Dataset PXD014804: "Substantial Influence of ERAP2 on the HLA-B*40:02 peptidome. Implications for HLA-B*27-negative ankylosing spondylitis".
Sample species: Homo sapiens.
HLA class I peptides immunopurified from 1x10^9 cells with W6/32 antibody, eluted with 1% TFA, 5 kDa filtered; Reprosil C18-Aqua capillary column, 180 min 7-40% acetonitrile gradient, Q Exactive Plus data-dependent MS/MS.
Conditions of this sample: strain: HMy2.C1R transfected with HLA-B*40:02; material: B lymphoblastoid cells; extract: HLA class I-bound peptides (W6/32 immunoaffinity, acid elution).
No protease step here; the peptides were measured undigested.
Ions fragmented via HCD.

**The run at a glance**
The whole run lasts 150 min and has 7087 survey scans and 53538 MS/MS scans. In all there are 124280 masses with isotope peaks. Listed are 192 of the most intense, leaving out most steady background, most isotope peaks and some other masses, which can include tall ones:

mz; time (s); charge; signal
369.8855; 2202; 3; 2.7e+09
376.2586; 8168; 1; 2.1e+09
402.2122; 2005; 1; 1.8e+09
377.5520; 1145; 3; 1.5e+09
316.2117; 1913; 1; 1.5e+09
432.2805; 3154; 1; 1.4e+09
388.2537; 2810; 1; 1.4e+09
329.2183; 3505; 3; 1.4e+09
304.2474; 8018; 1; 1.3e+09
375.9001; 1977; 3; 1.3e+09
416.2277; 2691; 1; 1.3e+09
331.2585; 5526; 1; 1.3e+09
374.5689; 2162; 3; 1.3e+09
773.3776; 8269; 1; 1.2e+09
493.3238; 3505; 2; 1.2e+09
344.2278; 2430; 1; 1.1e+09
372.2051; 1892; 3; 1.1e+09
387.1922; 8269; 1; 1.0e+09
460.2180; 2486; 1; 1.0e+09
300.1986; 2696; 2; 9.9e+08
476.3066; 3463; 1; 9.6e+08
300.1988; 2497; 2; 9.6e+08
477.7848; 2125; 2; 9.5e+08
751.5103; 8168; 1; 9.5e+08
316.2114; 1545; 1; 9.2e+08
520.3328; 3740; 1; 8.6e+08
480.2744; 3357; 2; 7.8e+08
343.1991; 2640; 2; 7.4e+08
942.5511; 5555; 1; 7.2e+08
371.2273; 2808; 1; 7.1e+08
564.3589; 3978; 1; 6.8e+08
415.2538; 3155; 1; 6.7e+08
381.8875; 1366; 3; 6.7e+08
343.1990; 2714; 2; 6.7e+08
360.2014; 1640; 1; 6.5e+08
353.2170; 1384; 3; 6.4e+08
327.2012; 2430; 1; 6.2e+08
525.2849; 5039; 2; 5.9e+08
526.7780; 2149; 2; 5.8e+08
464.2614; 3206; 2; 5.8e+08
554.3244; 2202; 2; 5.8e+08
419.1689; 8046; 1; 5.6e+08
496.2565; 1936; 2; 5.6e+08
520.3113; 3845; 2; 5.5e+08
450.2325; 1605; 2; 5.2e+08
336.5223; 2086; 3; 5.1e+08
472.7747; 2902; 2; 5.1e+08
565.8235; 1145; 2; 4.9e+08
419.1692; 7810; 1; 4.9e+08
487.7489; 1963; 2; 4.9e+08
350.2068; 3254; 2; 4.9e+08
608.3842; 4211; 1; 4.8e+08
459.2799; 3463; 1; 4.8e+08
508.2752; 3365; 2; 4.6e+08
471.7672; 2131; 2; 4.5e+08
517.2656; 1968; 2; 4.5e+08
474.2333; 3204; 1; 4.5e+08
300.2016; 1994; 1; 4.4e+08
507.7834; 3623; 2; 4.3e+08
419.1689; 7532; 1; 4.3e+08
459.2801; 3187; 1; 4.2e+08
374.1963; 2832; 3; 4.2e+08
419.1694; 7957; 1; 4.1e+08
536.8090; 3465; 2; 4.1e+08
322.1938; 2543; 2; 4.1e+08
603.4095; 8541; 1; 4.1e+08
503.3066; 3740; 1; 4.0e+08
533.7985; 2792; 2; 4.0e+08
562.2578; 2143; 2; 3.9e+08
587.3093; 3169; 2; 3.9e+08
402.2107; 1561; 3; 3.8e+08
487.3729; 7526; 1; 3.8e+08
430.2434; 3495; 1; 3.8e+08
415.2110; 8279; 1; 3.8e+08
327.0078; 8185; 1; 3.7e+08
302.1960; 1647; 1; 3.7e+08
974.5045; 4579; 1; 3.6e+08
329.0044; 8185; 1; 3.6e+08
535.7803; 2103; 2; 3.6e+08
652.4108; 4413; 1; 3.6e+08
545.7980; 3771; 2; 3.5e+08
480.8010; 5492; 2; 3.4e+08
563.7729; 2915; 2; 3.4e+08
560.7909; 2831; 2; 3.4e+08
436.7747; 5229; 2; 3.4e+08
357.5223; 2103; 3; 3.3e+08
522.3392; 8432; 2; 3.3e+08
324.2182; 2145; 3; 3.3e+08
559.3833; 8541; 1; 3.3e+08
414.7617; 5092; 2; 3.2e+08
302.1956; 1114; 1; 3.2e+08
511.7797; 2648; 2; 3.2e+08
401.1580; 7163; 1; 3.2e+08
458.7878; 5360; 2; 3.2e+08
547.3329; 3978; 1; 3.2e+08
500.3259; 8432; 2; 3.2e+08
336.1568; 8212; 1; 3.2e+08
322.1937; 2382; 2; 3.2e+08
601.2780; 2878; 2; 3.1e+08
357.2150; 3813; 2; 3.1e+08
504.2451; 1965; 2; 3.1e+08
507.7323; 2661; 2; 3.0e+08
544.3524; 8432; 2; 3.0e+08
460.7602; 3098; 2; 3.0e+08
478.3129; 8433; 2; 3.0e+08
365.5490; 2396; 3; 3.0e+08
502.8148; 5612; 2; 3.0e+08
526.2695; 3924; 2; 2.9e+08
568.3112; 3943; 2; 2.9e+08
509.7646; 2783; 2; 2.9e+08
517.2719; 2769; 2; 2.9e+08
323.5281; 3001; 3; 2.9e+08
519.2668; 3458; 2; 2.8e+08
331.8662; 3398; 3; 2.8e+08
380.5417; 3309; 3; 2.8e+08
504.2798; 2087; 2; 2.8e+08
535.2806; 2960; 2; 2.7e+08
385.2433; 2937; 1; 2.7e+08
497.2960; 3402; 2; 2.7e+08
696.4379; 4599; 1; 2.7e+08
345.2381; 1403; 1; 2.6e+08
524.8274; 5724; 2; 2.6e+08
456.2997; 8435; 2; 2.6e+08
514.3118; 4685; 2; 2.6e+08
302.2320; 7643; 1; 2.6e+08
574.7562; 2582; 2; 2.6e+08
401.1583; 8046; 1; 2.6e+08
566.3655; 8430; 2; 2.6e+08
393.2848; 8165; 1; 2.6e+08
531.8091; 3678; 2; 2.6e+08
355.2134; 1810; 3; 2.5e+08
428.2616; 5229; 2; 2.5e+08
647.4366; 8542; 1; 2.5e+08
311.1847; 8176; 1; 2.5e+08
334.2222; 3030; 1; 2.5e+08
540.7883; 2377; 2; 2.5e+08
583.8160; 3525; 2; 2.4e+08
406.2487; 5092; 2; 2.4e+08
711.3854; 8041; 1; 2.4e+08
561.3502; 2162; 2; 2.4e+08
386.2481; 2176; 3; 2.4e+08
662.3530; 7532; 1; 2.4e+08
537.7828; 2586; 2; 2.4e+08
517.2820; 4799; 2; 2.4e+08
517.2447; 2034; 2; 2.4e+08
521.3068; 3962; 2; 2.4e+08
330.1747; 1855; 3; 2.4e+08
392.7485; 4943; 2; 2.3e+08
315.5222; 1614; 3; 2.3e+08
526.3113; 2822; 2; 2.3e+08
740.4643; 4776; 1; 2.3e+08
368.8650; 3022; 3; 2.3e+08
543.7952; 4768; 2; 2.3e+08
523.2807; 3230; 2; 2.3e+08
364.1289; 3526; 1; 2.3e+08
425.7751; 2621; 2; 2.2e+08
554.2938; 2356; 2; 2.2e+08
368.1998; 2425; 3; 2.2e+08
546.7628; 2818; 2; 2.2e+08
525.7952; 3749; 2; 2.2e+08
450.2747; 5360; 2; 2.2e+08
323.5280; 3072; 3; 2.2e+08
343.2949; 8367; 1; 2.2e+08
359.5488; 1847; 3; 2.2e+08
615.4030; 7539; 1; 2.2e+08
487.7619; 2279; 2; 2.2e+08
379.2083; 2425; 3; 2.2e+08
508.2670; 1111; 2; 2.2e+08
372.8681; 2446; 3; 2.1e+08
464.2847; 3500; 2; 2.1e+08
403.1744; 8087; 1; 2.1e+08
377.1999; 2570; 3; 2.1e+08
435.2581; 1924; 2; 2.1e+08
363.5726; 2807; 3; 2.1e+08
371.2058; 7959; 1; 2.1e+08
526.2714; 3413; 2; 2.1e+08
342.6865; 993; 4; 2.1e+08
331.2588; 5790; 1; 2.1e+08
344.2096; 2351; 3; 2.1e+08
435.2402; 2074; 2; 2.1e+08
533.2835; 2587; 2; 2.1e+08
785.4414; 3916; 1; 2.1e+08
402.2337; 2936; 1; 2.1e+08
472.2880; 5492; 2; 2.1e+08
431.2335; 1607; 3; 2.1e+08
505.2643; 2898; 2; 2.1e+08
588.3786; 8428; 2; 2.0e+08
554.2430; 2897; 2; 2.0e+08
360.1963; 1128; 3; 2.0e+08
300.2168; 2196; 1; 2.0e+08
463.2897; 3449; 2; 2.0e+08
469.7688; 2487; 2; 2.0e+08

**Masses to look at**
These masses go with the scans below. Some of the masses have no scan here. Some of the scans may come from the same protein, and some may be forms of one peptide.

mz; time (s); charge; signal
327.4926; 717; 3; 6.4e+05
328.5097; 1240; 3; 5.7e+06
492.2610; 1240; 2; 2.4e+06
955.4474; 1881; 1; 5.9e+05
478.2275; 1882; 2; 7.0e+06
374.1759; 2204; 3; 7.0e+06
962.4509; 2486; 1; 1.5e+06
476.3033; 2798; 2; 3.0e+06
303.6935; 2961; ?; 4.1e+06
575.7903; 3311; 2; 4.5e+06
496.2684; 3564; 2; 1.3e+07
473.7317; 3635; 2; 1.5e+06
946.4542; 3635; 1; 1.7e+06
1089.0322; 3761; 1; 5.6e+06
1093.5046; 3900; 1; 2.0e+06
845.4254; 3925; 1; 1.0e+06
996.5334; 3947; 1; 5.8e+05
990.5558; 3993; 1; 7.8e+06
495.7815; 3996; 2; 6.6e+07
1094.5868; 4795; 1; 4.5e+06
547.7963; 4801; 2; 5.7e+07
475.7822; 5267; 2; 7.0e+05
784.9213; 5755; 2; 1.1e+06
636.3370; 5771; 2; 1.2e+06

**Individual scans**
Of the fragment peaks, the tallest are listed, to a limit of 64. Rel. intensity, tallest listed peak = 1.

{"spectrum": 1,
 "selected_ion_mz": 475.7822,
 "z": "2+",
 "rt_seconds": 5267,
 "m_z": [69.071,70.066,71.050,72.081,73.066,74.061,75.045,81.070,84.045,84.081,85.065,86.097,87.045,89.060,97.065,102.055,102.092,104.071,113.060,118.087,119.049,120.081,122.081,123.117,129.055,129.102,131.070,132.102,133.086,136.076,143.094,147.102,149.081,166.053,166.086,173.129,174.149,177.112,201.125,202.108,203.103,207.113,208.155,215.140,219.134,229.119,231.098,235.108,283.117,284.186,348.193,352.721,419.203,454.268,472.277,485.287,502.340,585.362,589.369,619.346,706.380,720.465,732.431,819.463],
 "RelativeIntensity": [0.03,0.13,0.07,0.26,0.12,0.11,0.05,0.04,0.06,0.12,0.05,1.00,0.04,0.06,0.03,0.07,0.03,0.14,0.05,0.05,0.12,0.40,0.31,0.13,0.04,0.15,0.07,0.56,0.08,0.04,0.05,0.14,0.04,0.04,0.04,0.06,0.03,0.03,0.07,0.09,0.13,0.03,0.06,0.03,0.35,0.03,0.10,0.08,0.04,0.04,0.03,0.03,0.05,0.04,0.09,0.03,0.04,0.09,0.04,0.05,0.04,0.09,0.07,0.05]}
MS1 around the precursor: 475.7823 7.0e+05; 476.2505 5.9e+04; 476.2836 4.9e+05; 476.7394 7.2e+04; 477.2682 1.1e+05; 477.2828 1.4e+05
Interpreted peaks: 86.097 immonium L/I; 132.102 y1; 120.081 immonium F; 219.134 y2; 203.103 a2; 84.081 immonium K-NH3; 74.061 a1; 231.098 b2; 585.362 b5; 472.277 b4; 720.465 y6; 235.108 int(FS); 732.431 b6; 102.055 immonium E; 201.125 y2-H2O; 84.045 immonium E-H2O; 819.463 b7; 454.268 b4-H2O; 502.340 int(KLIF); 348.193 y3-H2O; 207.113 int(FS-CO)
Proposed peptide: TEKLIFSL
Certainty: high, 99%
Source protein: Plasma membrane ascorbate-dependent reductase CYBRD1 (CYBRD1, Q53TN4)

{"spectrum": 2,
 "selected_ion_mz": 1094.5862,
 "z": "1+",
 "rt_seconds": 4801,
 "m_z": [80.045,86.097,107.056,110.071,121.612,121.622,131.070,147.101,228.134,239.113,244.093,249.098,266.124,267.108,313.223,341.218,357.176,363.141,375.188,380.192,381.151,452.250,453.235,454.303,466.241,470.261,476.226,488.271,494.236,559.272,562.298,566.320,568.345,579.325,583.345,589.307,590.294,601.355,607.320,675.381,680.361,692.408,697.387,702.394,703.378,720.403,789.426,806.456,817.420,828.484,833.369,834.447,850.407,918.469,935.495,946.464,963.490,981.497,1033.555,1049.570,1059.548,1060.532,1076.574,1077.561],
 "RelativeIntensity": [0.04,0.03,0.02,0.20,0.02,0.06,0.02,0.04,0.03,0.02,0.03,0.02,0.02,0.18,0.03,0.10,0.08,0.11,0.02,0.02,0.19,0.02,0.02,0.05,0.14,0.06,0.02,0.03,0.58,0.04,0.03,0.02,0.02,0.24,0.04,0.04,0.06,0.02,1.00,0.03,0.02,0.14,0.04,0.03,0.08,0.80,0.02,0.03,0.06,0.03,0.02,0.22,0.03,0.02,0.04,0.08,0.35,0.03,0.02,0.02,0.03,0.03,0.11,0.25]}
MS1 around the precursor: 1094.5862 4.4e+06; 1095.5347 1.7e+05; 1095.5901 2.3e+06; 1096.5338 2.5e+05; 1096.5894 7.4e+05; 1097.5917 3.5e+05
Interpreted peaks: 607.320 b5; 720.403 b6; 494.236 b4; 963.490 b8; 1077.561 precursor-NH3; 579.325 a5; 834.447 b7; 110.071 immonium H; 381.151 b3; 267.108 b2; 692.408 a6; 466.241 a4; 1076.574 precursor-H2O; 341.218 int(NLL); 946.464 b8-NH3; 703.378 b6-NH3; 357.176 y3-H2O; 470.261 y4-H2O; 590.294 b5-NH3; 817.420 b7-NH3; 454.303 int(NLLI); 935.495 a8; 583.345 y5-H2O; 589.307 b5-H2O; 702.394 b6-H2O; 488.271 y4; 86.097 immonium L/I; 228.134 int(NL); 244.093 int(EN); 828.484 y7; 806.456 a7; 375.188 y3; 476.226 b4-H2O; 239.113 a2; 601.355 y5
Proposed peptide: HENLLINEL
Certainty: high, 99%
Source protein: Centrosomal protein 20 (CEP20, Q96NB1)

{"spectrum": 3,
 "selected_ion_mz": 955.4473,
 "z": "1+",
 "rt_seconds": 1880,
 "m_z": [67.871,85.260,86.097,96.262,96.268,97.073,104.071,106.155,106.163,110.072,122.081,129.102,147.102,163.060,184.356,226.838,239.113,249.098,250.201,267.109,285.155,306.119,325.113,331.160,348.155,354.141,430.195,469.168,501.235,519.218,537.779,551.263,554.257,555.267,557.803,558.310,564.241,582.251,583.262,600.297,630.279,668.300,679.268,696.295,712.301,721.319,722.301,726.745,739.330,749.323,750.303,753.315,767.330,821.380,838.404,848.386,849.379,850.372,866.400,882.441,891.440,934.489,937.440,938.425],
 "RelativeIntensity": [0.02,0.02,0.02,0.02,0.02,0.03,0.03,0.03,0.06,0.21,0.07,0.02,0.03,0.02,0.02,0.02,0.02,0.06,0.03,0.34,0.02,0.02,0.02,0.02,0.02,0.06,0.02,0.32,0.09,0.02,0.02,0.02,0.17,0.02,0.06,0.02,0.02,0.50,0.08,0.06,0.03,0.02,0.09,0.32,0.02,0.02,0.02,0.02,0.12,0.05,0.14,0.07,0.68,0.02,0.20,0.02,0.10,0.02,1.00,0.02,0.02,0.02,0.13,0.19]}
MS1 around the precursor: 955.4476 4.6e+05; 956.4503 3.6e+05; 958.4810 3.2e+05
Interpreted peaks: 866.400 b8; 767.330 b7; 582.251 b5; 267.109 b2; 696.295 b6; 469.168 b4; 110.072 immonium H; 838.404 a8; 938.425 precursor-NH3; 554.257 a5; 750.303 b7-NH3; 937.440 precursor-H2O; 849.379 b8-NH3; 679.268 b6-NH3; 354.141 b3; 749.323 b7-H2O; 848.386 b8-H2O; 668.300 a6; 285.155 int(NAV); 86.097 immonium L/I; 239.113 a2; 564.241 b5-H2O; 430.195 int(SDIN)
Proposed peptide: HESDINAVA
Certainty: high, 99%
Source protein: Guanine nucleotide-binding protein G(I)/G(S)/G(T) subunit beta-2 (GNB2, P62879)

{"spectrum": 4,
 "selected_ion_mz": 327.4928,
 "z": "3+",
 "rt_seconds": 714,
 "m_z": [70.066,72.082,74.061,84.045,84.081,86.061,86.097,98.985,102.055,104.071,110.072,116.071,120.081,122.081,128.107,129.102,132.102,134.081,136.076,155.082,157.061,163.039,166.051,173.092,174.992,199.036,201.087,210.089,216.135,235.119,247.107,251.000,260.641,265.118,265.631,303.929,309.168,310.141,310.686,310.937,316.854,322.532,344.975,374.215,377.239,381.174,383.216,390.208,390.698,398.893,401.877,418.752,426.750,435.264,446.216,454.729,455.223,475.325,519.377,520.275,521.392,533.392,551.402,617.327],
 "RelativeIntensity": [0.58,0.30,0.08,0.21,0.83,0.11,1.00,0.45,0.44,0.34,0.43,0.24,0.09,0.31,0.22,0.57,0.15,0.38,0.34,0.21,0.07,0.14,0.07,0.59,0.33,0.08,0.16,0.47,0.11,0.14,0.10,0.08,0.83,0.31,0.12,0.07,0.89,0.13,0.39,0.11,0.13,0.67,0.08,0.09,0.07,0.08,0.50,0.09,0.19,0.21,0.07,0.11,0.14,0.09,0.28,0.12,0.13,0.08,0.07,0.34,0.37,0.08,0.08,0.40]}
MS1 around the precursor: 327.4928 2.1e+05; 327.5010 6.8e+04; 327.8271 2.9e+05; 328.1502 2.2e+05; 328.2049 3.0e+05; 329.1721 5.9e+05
Interpreted peaks: 309.168 y5(2+); 260.641 y4(2+); 173.092 a2; 70.066 immonium P; 383.216 y3; 102.055 immonium E; 110.072 immonium H; 617.327 y5; 520.275 y4; 136.076 immonium Y; 446.216 b7(2+); 84.045 immonium E-H2O; 390.698 y6(2+); 201.087 b2; 455.223 y7(2+)
Proposed peptide: AEYPHHRA
Certainty: fairly high, 90%
Source protein: Protein Jade-3 (JADE3, Q92613)

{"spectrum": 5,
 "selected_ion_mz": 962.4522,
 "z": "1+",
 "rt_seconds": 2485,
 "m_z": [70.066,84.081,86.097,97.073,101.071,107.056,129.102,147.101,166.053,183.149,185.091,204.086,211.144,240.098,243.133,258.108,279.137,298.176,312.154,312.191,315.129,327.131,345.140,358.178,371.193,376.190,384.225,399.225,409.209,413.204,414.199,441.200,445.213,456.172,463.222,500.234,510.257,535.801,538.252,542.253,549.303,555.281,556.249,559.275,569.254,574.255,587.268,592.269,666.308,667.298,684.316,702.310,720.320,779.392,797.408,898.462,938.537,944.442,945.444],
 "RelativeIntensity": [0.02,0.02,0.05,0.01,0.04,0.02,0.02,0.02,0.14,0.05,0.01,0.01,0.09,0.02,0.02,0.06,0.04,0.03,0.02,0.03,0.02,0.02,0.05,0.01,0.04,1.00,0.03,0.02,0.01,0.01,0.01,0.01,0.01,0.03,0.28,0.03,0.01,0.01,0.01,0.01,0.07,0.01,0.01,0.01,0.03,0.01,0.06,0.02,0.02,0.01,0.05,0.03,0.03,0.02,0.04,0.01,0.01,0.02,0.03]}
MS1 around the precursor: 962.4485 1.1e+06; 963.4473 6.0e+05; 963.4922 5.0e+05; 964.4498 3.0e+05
Interpreted peaks: 376.190 y3; 463.222 y4; 166.053 y1; 211.144 int(PI); 587.268 b5; 258.108 int(EQ); 183.149 int(PI-CO); 86.097 immonium L/I; 684.316 b6; 345.140 int(QES); 797.408 b7; 371.193 b3; 279.137 y2; 101.071 immonium Q; 569.254 b5-H2O; 500.234 b4; 702.310 y6-H2O; 312.191 y3-CH4SO; 298.176 int(SPI); 720.320 y6; 243.133 b2; 666.308 b6-H2O; 240.098 int(EQ-H2O); 944.442 precursor-H2O; 327.131 int(QES-H2O); 779.392 b7-H2O; 399.225 y4-CH4SO; 70.066 immonium P; 592.269 y5; 574.255 y5-H2O; 559.275 a5; 358.178 y3-H2O; 667.298 b6-NH3; 185.091 int(SP); 445.213 y4-H2O
Proposed peptide: IEQESPIM[Oxidation]
Certainty: high, 99%
Source protein: ADP-ribosylation factor GTPase-activating protein 3 (ARFGAP3, Q9NP61)

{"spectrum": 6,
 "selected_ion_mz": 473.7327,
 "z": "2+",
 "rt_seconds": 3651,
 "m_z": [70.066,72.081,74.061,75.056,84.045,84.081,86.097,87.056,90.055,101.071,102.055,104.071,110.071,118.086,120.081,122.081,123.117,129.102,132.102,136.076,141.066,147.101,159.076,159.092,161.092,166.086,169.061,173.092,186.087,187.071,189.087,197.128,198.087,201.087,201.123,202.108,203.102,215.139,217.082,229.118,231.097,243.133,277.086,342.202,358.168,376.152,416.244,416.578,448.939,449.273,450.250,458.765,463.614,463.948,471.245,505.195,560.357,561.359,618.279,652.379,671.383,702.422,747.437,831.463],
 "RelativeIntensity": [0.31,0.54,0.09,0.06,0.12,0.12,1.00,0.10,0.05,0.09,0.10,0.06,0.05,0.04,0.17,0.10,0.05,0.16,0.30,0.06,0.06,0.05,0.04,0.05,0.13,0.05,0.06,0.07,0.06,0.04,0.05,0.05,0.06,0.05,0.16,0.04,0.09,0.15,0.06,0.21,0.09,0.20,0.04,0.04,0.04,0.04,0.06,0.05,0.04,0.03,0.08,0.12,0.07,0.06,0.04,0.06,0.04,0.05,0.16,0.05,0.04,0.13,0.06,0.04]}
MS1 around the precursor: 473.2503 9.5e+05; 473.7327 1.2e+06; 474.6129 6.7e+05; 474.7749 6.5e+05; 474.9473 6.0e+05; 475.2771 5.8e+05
Interpreted peaks: 86.097 immonium L/I; 72.081 immonium V; 70.066 immonium P; 618.279 b5; 161.092 y2; 84.045 immonium E-H2O; 102.055 immonium E; 505.195 b4; 90.055 y1; 376.152 b3; 342.202 int(VEL); 277.086 b2; 471.245 int(EVEL)
Proposed peptide: M[Oxidation]EVELPAAA
Certainty: high, 99%
Source protein: Kinesin-like protein KIF2C (KIF2C, Q99661)

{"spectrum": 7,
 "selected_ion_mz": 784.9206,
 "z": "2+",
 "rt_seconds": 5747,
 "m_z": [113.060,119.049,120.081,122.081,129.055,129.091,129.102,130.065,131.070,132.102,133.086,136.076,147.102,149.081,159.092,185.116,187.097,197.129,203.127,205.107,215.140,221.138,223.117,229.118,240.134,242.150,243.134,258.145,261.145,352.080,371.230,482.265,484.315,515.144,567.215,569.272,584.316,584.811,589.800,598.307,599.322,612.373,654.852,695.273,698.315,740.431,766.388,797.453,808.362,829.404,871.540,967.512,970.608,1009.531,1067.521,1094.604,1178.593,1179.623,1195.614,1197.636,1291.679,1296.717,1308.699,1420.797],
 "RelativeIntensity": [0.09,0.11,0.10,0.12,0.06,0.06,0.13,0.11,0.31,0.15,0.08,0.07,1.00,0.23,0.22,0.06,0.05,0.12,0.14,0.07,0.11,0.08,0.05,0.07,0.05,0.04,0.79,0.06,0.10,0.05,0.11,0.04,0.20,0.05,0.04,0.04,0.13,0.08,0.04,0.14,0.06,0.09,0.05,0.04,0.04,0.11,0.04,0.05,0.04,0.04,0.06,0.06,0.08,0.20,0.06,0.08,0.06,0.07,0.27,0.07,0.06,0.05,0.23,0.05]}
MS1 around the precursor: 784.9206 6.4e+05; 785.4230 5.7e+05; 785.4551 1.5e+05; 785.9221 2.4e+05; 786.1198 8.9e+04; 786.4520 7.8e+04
Interpreted peaks: 243.134 y2-H2O; 1195.614 b10; 1308.699 b11; 159.092 immonium W; 484.315 b4; 1009.531 b9; 132.102 y1; 598.307 b10(2+); 740.431 b6; 371.230 b3; 261.145 y2; 612.373 b5; 258.145 b2; 1291.679 b11-NH3; 1178.593 b10-NH3; 1067.521 y9-H2O; 797.453 b7; 240.134 b2-H2O; 654.852 b11(2+); 829.404 y7; 242.150 int(IQ); 589.800 b10-NH3(2+)
Proposed peptide: KEIIQQGPDWLEL
Certainty: high, 99%
Source protein: Kinesin-like protein KIF2C (KIF2C, Q99661)

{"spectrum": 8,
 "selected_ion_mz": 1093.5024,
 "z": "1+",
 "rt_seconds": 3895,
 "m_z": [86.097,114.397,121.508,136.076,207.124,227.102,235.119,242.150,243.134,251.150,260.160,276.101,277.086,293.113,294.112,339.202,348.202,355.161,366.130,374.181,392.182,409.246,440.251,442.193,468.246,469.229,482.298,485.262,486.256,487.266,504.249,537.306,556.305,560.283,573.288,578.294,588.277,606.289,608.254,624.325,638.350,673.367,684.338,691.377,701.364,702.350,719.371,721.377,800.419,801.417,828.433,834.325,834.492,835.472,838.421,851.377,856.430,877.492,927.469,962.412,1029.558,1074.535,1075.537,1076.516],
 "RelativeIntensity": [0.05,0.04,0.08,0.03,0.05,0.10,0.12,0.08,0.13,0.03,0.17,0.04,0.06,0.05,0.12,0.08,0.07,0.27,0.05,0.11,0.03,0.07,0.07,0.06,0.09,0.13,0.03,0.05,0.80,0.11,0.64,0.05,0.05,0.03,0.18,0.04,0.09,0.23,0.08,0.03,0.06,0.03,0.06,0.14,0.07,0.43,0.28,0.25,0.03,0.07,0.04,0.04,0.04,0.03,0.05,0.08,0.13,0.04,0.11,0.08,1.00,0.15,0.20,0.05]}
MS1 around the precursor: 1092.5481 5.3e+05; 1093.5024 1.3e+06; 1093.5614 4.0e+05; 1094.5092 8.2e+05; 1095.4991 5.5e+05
Interpreted peaks: 486.256 y4; 355.161 int(PEQ); 573.288 y5; 260.160 y2; 243.134 b2; 469.229 y4-NH3; 468.246 y4-H2O; 608.254 b5; 851.377 y7; 962.412 b8; 242.150 y2-H2O; 442.193 int(SPEQ); 366.130 int(YDS); 86.097 immonium L/I; 136.076 immonium Y
Proposed peptide: IEYDSPEQL
Certainty: high, 99%
Source protein: WD repeat-containing protein 36 (WDR36, Q8NI36)

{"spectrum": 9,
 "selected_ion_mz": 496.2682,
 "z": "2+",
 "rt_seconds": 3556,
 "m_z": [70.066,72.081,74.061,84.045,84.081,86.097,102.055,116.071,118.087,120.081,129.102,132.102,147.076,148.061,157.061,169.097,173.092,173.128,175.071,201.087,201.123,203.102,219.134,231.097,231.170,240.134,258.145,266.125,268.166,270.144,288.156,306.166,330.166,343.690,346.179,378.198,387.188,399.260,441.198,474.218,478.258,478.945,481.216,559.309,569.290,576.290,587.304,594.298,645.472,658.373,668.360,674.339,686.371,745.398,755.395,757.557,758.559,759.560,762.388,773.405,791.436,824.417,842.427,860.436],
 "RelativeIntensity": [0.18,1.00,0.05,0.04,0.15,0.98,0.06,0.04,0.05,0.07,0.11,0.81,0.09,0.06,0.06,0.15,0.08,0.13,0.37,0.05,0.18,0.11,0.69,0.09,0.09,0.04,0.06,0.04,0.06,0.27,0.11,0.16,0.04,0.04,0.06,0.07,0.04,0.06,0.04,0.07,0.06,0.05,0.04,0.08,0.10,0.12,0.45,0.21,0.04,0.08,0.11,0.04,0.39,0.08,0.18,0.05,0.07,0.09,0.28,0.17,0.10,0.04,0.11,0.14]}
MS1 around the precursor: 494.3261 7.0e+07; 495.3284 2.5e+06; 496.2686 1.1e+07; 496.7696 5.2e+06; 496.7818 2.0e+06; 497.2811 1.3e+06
Interpreted peaks: 72.081 immonium V; 86.097 immonium L/I; 132.102 y1; 219.134 y2; 587.304 b5; 686.371 b6; 175.071 int(SS); 755.395 b7-H2O; 201.123 y2-H2O; 773.405 b7; 306.166 y3; 84.081 immonium K-NH3; 860.436 b8; 668.360 b6-H2O; 288.156 y3-H2O; 842.427 b8-H2O; 569.290 b5-H2O; 147.076 int(SS-CO); 658.373 a6; 559.309 a5; 474.218 b4; 378.198 b7-H2O(2+); 102.055 immonium E; 157.061 int(SS-H2O); 258.145 b2; 84.045 immonium E-H2O; 387.188 b3; 343.690 b6(2+); 330.166 int(ESI); 240.134 b2-H2O
Proposed peptide: KEESIVSSL
Certainty: high, 99%
Source protein: ADP-ribosylation factor GTPase-activating protein 3 (ARFGAP3, Q9NP61)

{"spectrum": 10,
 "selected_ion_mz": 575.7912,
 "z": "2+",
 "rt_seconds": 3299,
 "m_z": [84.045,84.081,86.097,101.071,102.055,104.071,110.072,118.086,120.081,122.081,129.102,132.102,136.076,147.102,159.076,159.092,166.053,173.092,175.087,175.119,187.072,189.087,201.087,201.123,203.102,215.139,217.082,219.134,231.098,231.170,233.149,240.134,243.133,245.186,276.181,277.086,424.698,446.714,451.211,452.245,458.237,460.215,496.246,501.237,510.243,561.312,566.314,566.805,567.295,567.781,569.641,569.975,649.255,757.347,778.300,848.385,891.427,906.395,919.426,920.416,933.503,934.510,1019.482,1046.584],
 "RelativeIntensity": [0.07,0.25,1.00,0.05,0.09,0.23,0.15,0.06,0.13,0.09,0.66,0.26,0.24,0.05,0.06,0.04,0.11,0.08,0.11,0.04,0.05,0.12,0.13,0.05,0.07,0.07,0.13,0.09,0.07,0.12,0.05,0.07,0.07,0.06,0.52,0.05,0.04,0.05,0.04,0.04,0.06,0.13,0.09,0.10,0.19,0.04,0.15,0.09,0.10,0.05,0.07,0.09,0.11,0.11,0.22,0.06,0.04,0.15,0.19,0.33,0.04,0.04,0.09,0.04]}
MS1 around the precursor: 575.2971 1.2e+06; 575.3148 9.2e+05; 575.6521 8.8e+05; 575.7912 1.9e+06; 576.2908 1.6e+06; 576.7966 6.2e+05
Interpreted peaks: no ion series assigned
Proposed peptide: no confident match

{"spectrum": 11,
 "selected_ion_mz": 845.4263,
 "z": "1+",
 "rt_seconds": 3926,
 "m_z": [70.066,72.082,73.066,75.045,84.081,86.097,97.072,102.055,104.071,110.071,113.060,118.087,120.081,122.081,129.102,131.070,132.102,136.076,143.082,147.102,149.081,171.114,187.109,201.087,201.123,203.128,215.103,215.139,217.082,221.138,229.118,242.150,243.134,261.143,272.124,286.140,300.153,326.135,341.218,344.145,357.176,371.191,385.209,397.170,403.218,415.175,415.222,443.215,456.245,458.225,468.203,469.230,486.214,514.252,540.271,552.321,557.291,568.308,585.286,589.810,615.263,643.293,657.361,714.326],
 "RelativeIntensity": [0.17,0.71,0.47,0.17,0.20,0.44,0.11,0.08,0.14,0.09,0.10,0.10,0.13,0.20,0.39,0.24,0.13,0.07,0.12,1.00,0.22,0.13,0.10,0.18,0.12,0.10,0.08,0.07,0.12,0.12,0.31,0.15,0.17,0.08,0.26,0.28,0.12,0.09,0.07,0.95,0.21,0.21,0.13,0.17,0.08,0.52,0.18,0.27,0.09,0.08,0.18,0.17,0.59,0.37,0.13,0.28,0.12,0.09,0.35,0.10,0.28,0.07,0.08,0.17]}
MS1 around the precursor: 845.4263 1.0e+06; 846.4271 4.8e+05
Interpreted peaks: 344.145 b3; 72.082 immonium V; 86.097 immonium L/I; 514.252 b5; 585.286 b6; 229.118 b2; 286.140 int(DVA); 443.215 b4; 272.124 int(AAE); 371.191 int(VAAE); 357.176 int(DVAA); 415.222 a4; 243.134 y2-H2O; 714.326 b7; 242.150 int(VAA); 132.102 y1; 385.209 y4-H2O; 201.123 a2; 557.291 a6; 102.055 immonium E; 261.143 y2; 403.218 y4
Proposed peptide: VEDVAAEL
Certainty: high, 99%
Source protein: Protein Jade-3 (JADE3, Q92613)

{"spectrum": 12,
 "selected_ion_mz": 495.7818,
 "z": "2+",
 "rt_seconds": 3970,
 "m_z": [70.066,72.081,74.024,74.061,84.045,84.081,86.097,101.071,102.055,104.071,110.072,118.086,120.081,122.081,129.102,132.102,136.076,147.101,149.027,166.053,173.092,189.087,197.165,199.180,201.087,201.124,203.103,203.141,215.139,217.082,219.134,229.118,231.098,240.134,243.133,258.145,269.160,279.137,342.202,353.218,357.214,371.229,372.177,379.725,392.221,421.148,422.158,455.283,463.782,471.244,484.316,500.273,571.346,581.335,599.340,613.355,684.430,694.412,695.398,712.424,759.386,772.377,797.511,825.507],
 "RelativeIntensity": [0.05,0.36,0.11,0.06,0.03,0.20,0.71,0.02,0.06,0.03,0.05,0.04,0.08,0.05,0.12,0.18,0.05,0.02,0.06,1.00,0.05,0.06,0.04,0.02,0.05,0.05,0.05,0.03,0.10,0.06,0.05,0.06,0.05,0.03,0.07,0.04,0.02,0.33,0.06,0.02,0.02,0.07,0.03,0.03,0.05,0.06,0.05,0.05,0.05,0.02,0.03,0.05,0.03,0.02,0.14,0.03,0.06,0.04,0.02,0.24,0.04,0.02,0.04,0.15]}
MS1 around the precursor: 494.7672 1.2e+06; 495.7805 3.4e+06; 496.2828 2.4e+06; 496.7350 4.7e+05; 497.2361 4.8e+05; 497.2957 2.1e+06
Interpreted peaks: 166.053 y1; 86.097 immonium L/I; 72.081 immonium V; 279.137 y2; 712.424 b6; 84.081 immonium K-NH3; 825.507 b7; 599.340 b5; 215.139 y2-CH4SO; 371.229 b3; 243.133 int(EL); 102.055 immonium E; 229.118 int(EV); 684.430 a6; 342.202 int(LEV); 463.782 precursor-CH4SO(2+); 392.221 y3; 201.124 int(EV-CO); 455.283 int(LEVL); 500.273 b4; 694.412 b6-H2O; 797.511 a7; 258.145 b2; 84.045 immonium E-H2O; 571.346 a5; 240.134 b2-H2O; 372.177 int(ELE); 581.335 b5-H2O; 353.218 b3-H2O; 471.244 int(ELEV); 695.398 b6-NH3
Proposed peptide: KELEVLLM[Oxidation]
Certainty: high, 99%
Source protein: Large ribosomal subunit protein eL32 (RPL32, P62910)

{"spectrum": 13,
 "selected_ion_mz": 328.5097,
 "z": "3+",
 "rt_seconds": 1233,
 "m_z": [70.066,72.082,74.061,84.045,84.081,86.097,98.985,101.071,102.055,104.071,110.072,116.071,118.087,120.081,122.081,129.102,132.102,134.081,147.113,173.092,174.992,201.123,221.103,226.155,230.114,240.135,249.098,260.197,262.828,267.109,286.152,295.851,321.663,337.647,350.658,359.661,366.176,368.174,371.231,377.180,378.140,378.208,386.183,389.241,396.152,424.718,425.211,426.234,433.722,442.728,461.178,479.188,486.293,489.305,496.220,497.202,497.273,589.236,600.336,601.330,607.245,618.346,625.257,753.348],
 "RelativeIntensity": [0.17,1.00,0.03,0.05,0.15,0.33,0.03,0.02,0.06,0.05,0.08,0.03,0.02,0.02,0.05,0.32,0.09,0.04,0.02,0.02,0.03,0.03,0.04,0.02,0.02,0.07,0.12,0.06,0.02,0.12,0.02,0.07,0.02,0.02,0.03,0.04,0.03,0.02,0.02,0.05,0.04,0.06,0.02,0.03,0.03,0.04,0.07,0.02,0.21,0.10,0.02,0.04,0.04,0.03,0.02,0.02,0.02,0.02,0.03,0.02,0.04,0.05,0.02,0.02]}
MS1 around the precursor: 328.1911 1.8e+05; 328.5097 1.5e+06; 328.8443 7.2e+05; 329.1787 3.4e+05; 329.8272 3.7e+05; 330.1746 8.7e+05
Interpreted peaks: 72.082 immonium V; 86.097 immonium L/I; 433.722 y7-H2O(2+); 84.081 immonium K-NH3; 249.098 int(EH-H2O); 267.109 int(EH); 442.728 y7(2+); 132.102 y1; 110.072 immonium H; 260.197 y2; 102.055 immonium E; 378.208 y6(2+); 84.045 immonium E-H2O; 618.346 y5; 378.140 int(EHE-H2O); 396.152 int(EHE); 201.123 a2; 489.305 y4; 600.336 y5-H2O; 74.061 immonium T; 366.176 b3; 371.231 y3-NH3; 497.202 int(EHET); 101.071 immonium Q; 230.114 int(TQ)
Proposed peptide: VEHETQKL
Certainty: high, 99%
Source protein: Serine/threonine-protein kinase 10 (STK10, O94804) (or a close relative)

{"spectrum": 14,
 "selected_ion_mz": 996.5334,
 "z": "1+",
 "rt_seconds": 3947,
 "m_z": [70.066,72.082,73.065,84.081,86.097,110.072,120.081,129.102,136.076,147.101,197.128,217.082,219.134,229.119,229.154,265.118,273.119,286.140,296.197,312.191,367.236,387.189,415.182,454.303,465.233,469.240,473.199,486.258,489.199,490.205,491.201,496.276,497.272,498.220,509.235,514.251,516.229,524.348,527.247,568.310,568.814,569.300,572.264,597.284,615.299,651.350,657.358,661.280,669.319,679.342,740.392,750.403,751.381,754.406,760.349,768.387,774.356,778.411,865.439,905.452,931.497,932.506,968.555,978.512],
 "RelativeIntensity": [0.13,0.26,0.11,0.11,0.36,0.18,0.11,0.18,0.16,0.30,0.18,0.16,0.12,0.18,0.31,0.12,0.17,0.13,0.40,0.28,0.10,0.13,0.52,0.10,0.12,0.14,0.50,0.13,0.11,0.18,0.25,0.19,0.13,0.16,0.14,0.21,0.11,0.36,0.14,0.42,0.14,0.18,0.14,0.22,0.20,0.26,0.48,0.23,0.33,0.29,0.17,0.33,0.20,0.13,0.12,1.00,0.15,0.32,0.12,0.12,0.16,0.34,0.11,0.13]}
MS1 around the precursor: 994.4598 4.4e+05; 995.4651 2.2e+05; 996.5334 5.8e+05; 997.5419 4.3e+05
Interpreted peaks: 768.387 b8; 473.199 b5; 296.197 int(PVV); 524.348 y5; 86.097 immonium L/I; 669.319 b7; 229.154 y2; 72.082 immonium V; 740.392 a8; 273.119 int(SGQ); 70.066 immonium P; 865.439 b9
Proposed peptide: AESGQPVVPL
Certainty: fairly high, 90%
Source protein: Centrosomal protein 20 (CEP20, Q96NB1)

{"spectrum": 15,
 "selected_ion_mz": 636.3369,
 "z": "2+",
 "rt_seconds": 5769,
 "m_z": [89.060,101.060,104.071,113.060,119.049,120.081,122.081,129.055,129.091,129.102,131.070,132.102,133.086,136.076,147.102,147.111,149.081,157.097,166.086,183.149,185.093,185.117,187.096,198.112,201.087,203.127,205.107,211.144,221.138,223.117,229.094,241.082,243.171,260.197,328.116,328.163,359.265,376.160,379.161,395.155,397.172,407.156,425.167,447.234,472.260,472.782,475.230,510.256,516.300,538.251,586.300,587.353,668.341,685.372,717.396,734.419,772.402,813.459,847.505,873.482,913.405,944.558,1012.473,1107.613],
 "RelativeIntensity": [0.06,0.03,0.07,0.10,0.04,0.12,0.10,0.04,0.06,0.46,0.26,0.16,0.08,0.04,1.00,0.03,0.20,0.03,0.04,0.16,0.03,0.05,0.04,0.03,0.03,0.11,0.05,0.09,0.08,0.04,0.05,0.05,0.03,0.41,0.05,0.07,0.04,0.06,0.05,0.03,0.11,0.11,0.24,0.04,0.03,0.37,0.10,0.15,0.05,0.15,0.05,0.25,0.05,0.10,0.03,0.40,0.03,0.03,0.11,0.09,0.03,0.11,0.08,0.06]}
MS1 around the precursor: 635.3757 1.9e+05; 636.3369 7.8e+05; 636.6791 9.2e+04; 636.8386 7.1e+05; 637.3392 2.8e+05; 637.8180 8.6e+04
Interpreted peaks: 260.197 y2; 734.419 y6; 472.782 y8(2+); 587.353 y5; 425.167 b4; 132.102 y1; 510.256 a5; 538.251 b5; 120.081 immonium F; 944.558 y8; 847.505 y7; 407.156 b4-H2O; 397.172 a4; 475.230 int(FNNV); 685.372 int(PLFNNV); 1012.473 b9; 328.163 int(NNV); 376.160 int(FNN); 328.116 b3; 241.082 b2; 586.300 int(PLFNN); 516.300 y9(2+); 359.265 y3; 717.396 y6-NH3; 913.405 b8; 243.171 y2-NH3
Proposed peptide: [Gln->pyro-Glu]-QESPLFNNVKL
Certainty: high, 99%
Source protein: Vacuolar protein-sorting-associated protein 25 (VPS25, Q9BRG1)

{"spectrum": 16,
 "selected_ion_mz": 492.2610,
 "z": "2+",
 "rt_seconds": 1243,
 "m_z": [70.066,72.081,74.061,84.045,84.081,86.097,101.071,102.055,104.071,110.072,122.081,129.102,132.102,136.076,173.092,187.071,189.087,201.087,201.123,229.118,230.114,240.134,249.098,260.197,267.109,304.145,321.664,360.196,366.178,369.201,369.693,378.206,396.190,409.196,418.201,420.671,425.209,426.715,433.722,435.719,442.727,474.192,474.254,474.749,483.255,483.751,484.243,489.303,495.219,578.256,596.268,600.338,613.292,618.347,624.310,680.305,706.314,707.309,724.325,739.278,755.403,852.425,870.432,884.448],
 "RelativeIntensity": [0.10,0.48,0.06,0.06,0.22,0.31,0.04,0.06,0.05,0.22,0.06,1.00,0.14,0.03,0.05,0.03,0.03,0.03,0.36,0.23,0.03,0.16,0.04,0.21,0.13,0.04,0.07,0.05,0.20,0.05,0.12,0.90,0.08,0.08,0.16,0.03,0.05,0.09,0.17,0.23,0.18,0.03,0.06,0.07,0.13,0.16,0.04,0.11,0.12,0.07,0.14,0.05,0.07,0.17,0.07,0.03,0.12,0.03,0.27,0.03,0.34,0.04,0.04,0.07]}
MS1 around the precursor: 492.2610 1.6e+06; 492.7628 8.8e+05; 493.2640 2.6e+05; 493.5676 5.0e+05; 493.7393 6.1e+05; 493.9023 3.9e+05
Same neutral mass as scan 13, at another charge and at about the same time. Recurring here: that scan's b3, y1, y2, y4, y5, y6(2+) and y7(2+).
Interpreted peaks: 378.206 y6(2+); 72.081 immonium V; 201.123 a2; 755.403 y6; 86.097 immonium L/I; 724.325 b6; 229.118 b2; 84.081 immonium K-NH3; 110.072 immonium H; 260.197 y2; 366.178 b3; 442.727 y7(2+); 618.347 y5; 433.722 y7-H2O(2+); 483.751 precursor-NH3(2+); 418.201 b7-NH3(2+); 596.268 b5; 132.102 y1; 483.255 precursor-H2O(2+); 267.109 int(EH); 706.314 b6-H2O; 495.219 b4; 369.693 y6-NH3(2+); 489.303 y4; 426.715 b7(2+); 578.256 b5-H2O; 884.448 y7; 74.061 immonium T; 102.055 immonium E; 84.045 immonium E-H2O; 600.338 y5-H2O; 369.201 y6-H2O(2+); 101.071 immonium Q; 249.098 int(EH-H2O); 852.425 b7; 230.114 int(TQ)
Proposed peptide: VEHETQKL
Certainty: high, 99%
Source protein: Serine/threonine-protein kinase 10 (STK10, O94804) (or a close relative)

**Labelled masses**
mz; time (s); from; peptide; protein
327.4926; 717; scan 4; AEYPHHRA; JADE3
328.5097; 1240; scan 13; VEHETQKL; STK10 (or a close relative)
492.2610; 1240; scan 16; VEHETQKL; STK10 (or a close relative)
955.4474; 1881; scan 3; HESDINAVA; GNB2
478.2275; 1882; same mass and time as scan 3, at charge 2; HESDINAVA; GNB2
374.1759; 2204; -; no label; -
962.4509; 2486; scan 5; IEQESPIM[Oxidation]; ARFGAP3
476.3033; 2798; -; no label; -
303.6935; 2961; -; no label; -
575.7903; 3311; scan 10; no label; -
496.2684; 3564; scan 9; KEESIVSSL; ARFGAP3
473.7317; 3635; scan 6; M[Oxidation]EVELPAAA; KIF2C
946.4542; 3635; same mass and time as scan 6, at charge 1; M[Oxidation]EVELPAAA; KIF2C
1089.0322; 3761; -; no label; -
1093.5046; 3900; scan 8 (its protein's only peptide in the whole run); IEYDSPEQL; WDR36 (rests on one peptide)
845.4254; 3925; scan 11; VEDVAAEL; JADE3
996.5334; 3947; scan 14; AESGQPVVPL; CEP20
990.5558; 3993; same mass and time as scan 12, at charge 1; KELEVLLM[Oxidation]; RPL32
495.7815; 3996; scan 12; KELEVLLM[Oxidation]; RPL32
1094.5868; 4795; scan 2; HENLLINEL; CEP20
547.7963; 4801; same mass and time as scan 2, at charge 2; HENLLINEL; CEP20
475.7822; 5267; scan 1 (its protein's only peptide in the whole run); TEKLIFSL; CYBRD1 (rests on one peptide)
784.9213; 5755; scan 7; KEIIQQGPDWLEL; KIF2C
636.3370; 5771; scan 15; [Gln->pyro-Glu]-QESPLFNNVKL; VPS25

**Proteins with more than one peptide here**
- Scans 2 and 14: 2 peptides of Centrosomal protein 20 (CEP20, Q96NB1). These scans cover residues 48-56 and 75-84 of its 174 residues.
- Scans 4 and 11: 2 peptides of Protein Jade-3 (JADE3, Q92613). These scans cover residues 375-382 and 413-420 of its 823 residues.
- Scans 5 and 9: 2 peptides of ADP-ribosylation factor GTPase-activating protein 3 (ARFGAP3, Q9NP61). These scans cover residues 267-275 and 327-334 of its 516 residues.
- Scans 6 and 7: 2 peptides of Kinesin-like protein KIF2C (KIF2C, Q99661). These scans cover residues 129-137 and 653-665 of its 725 residues.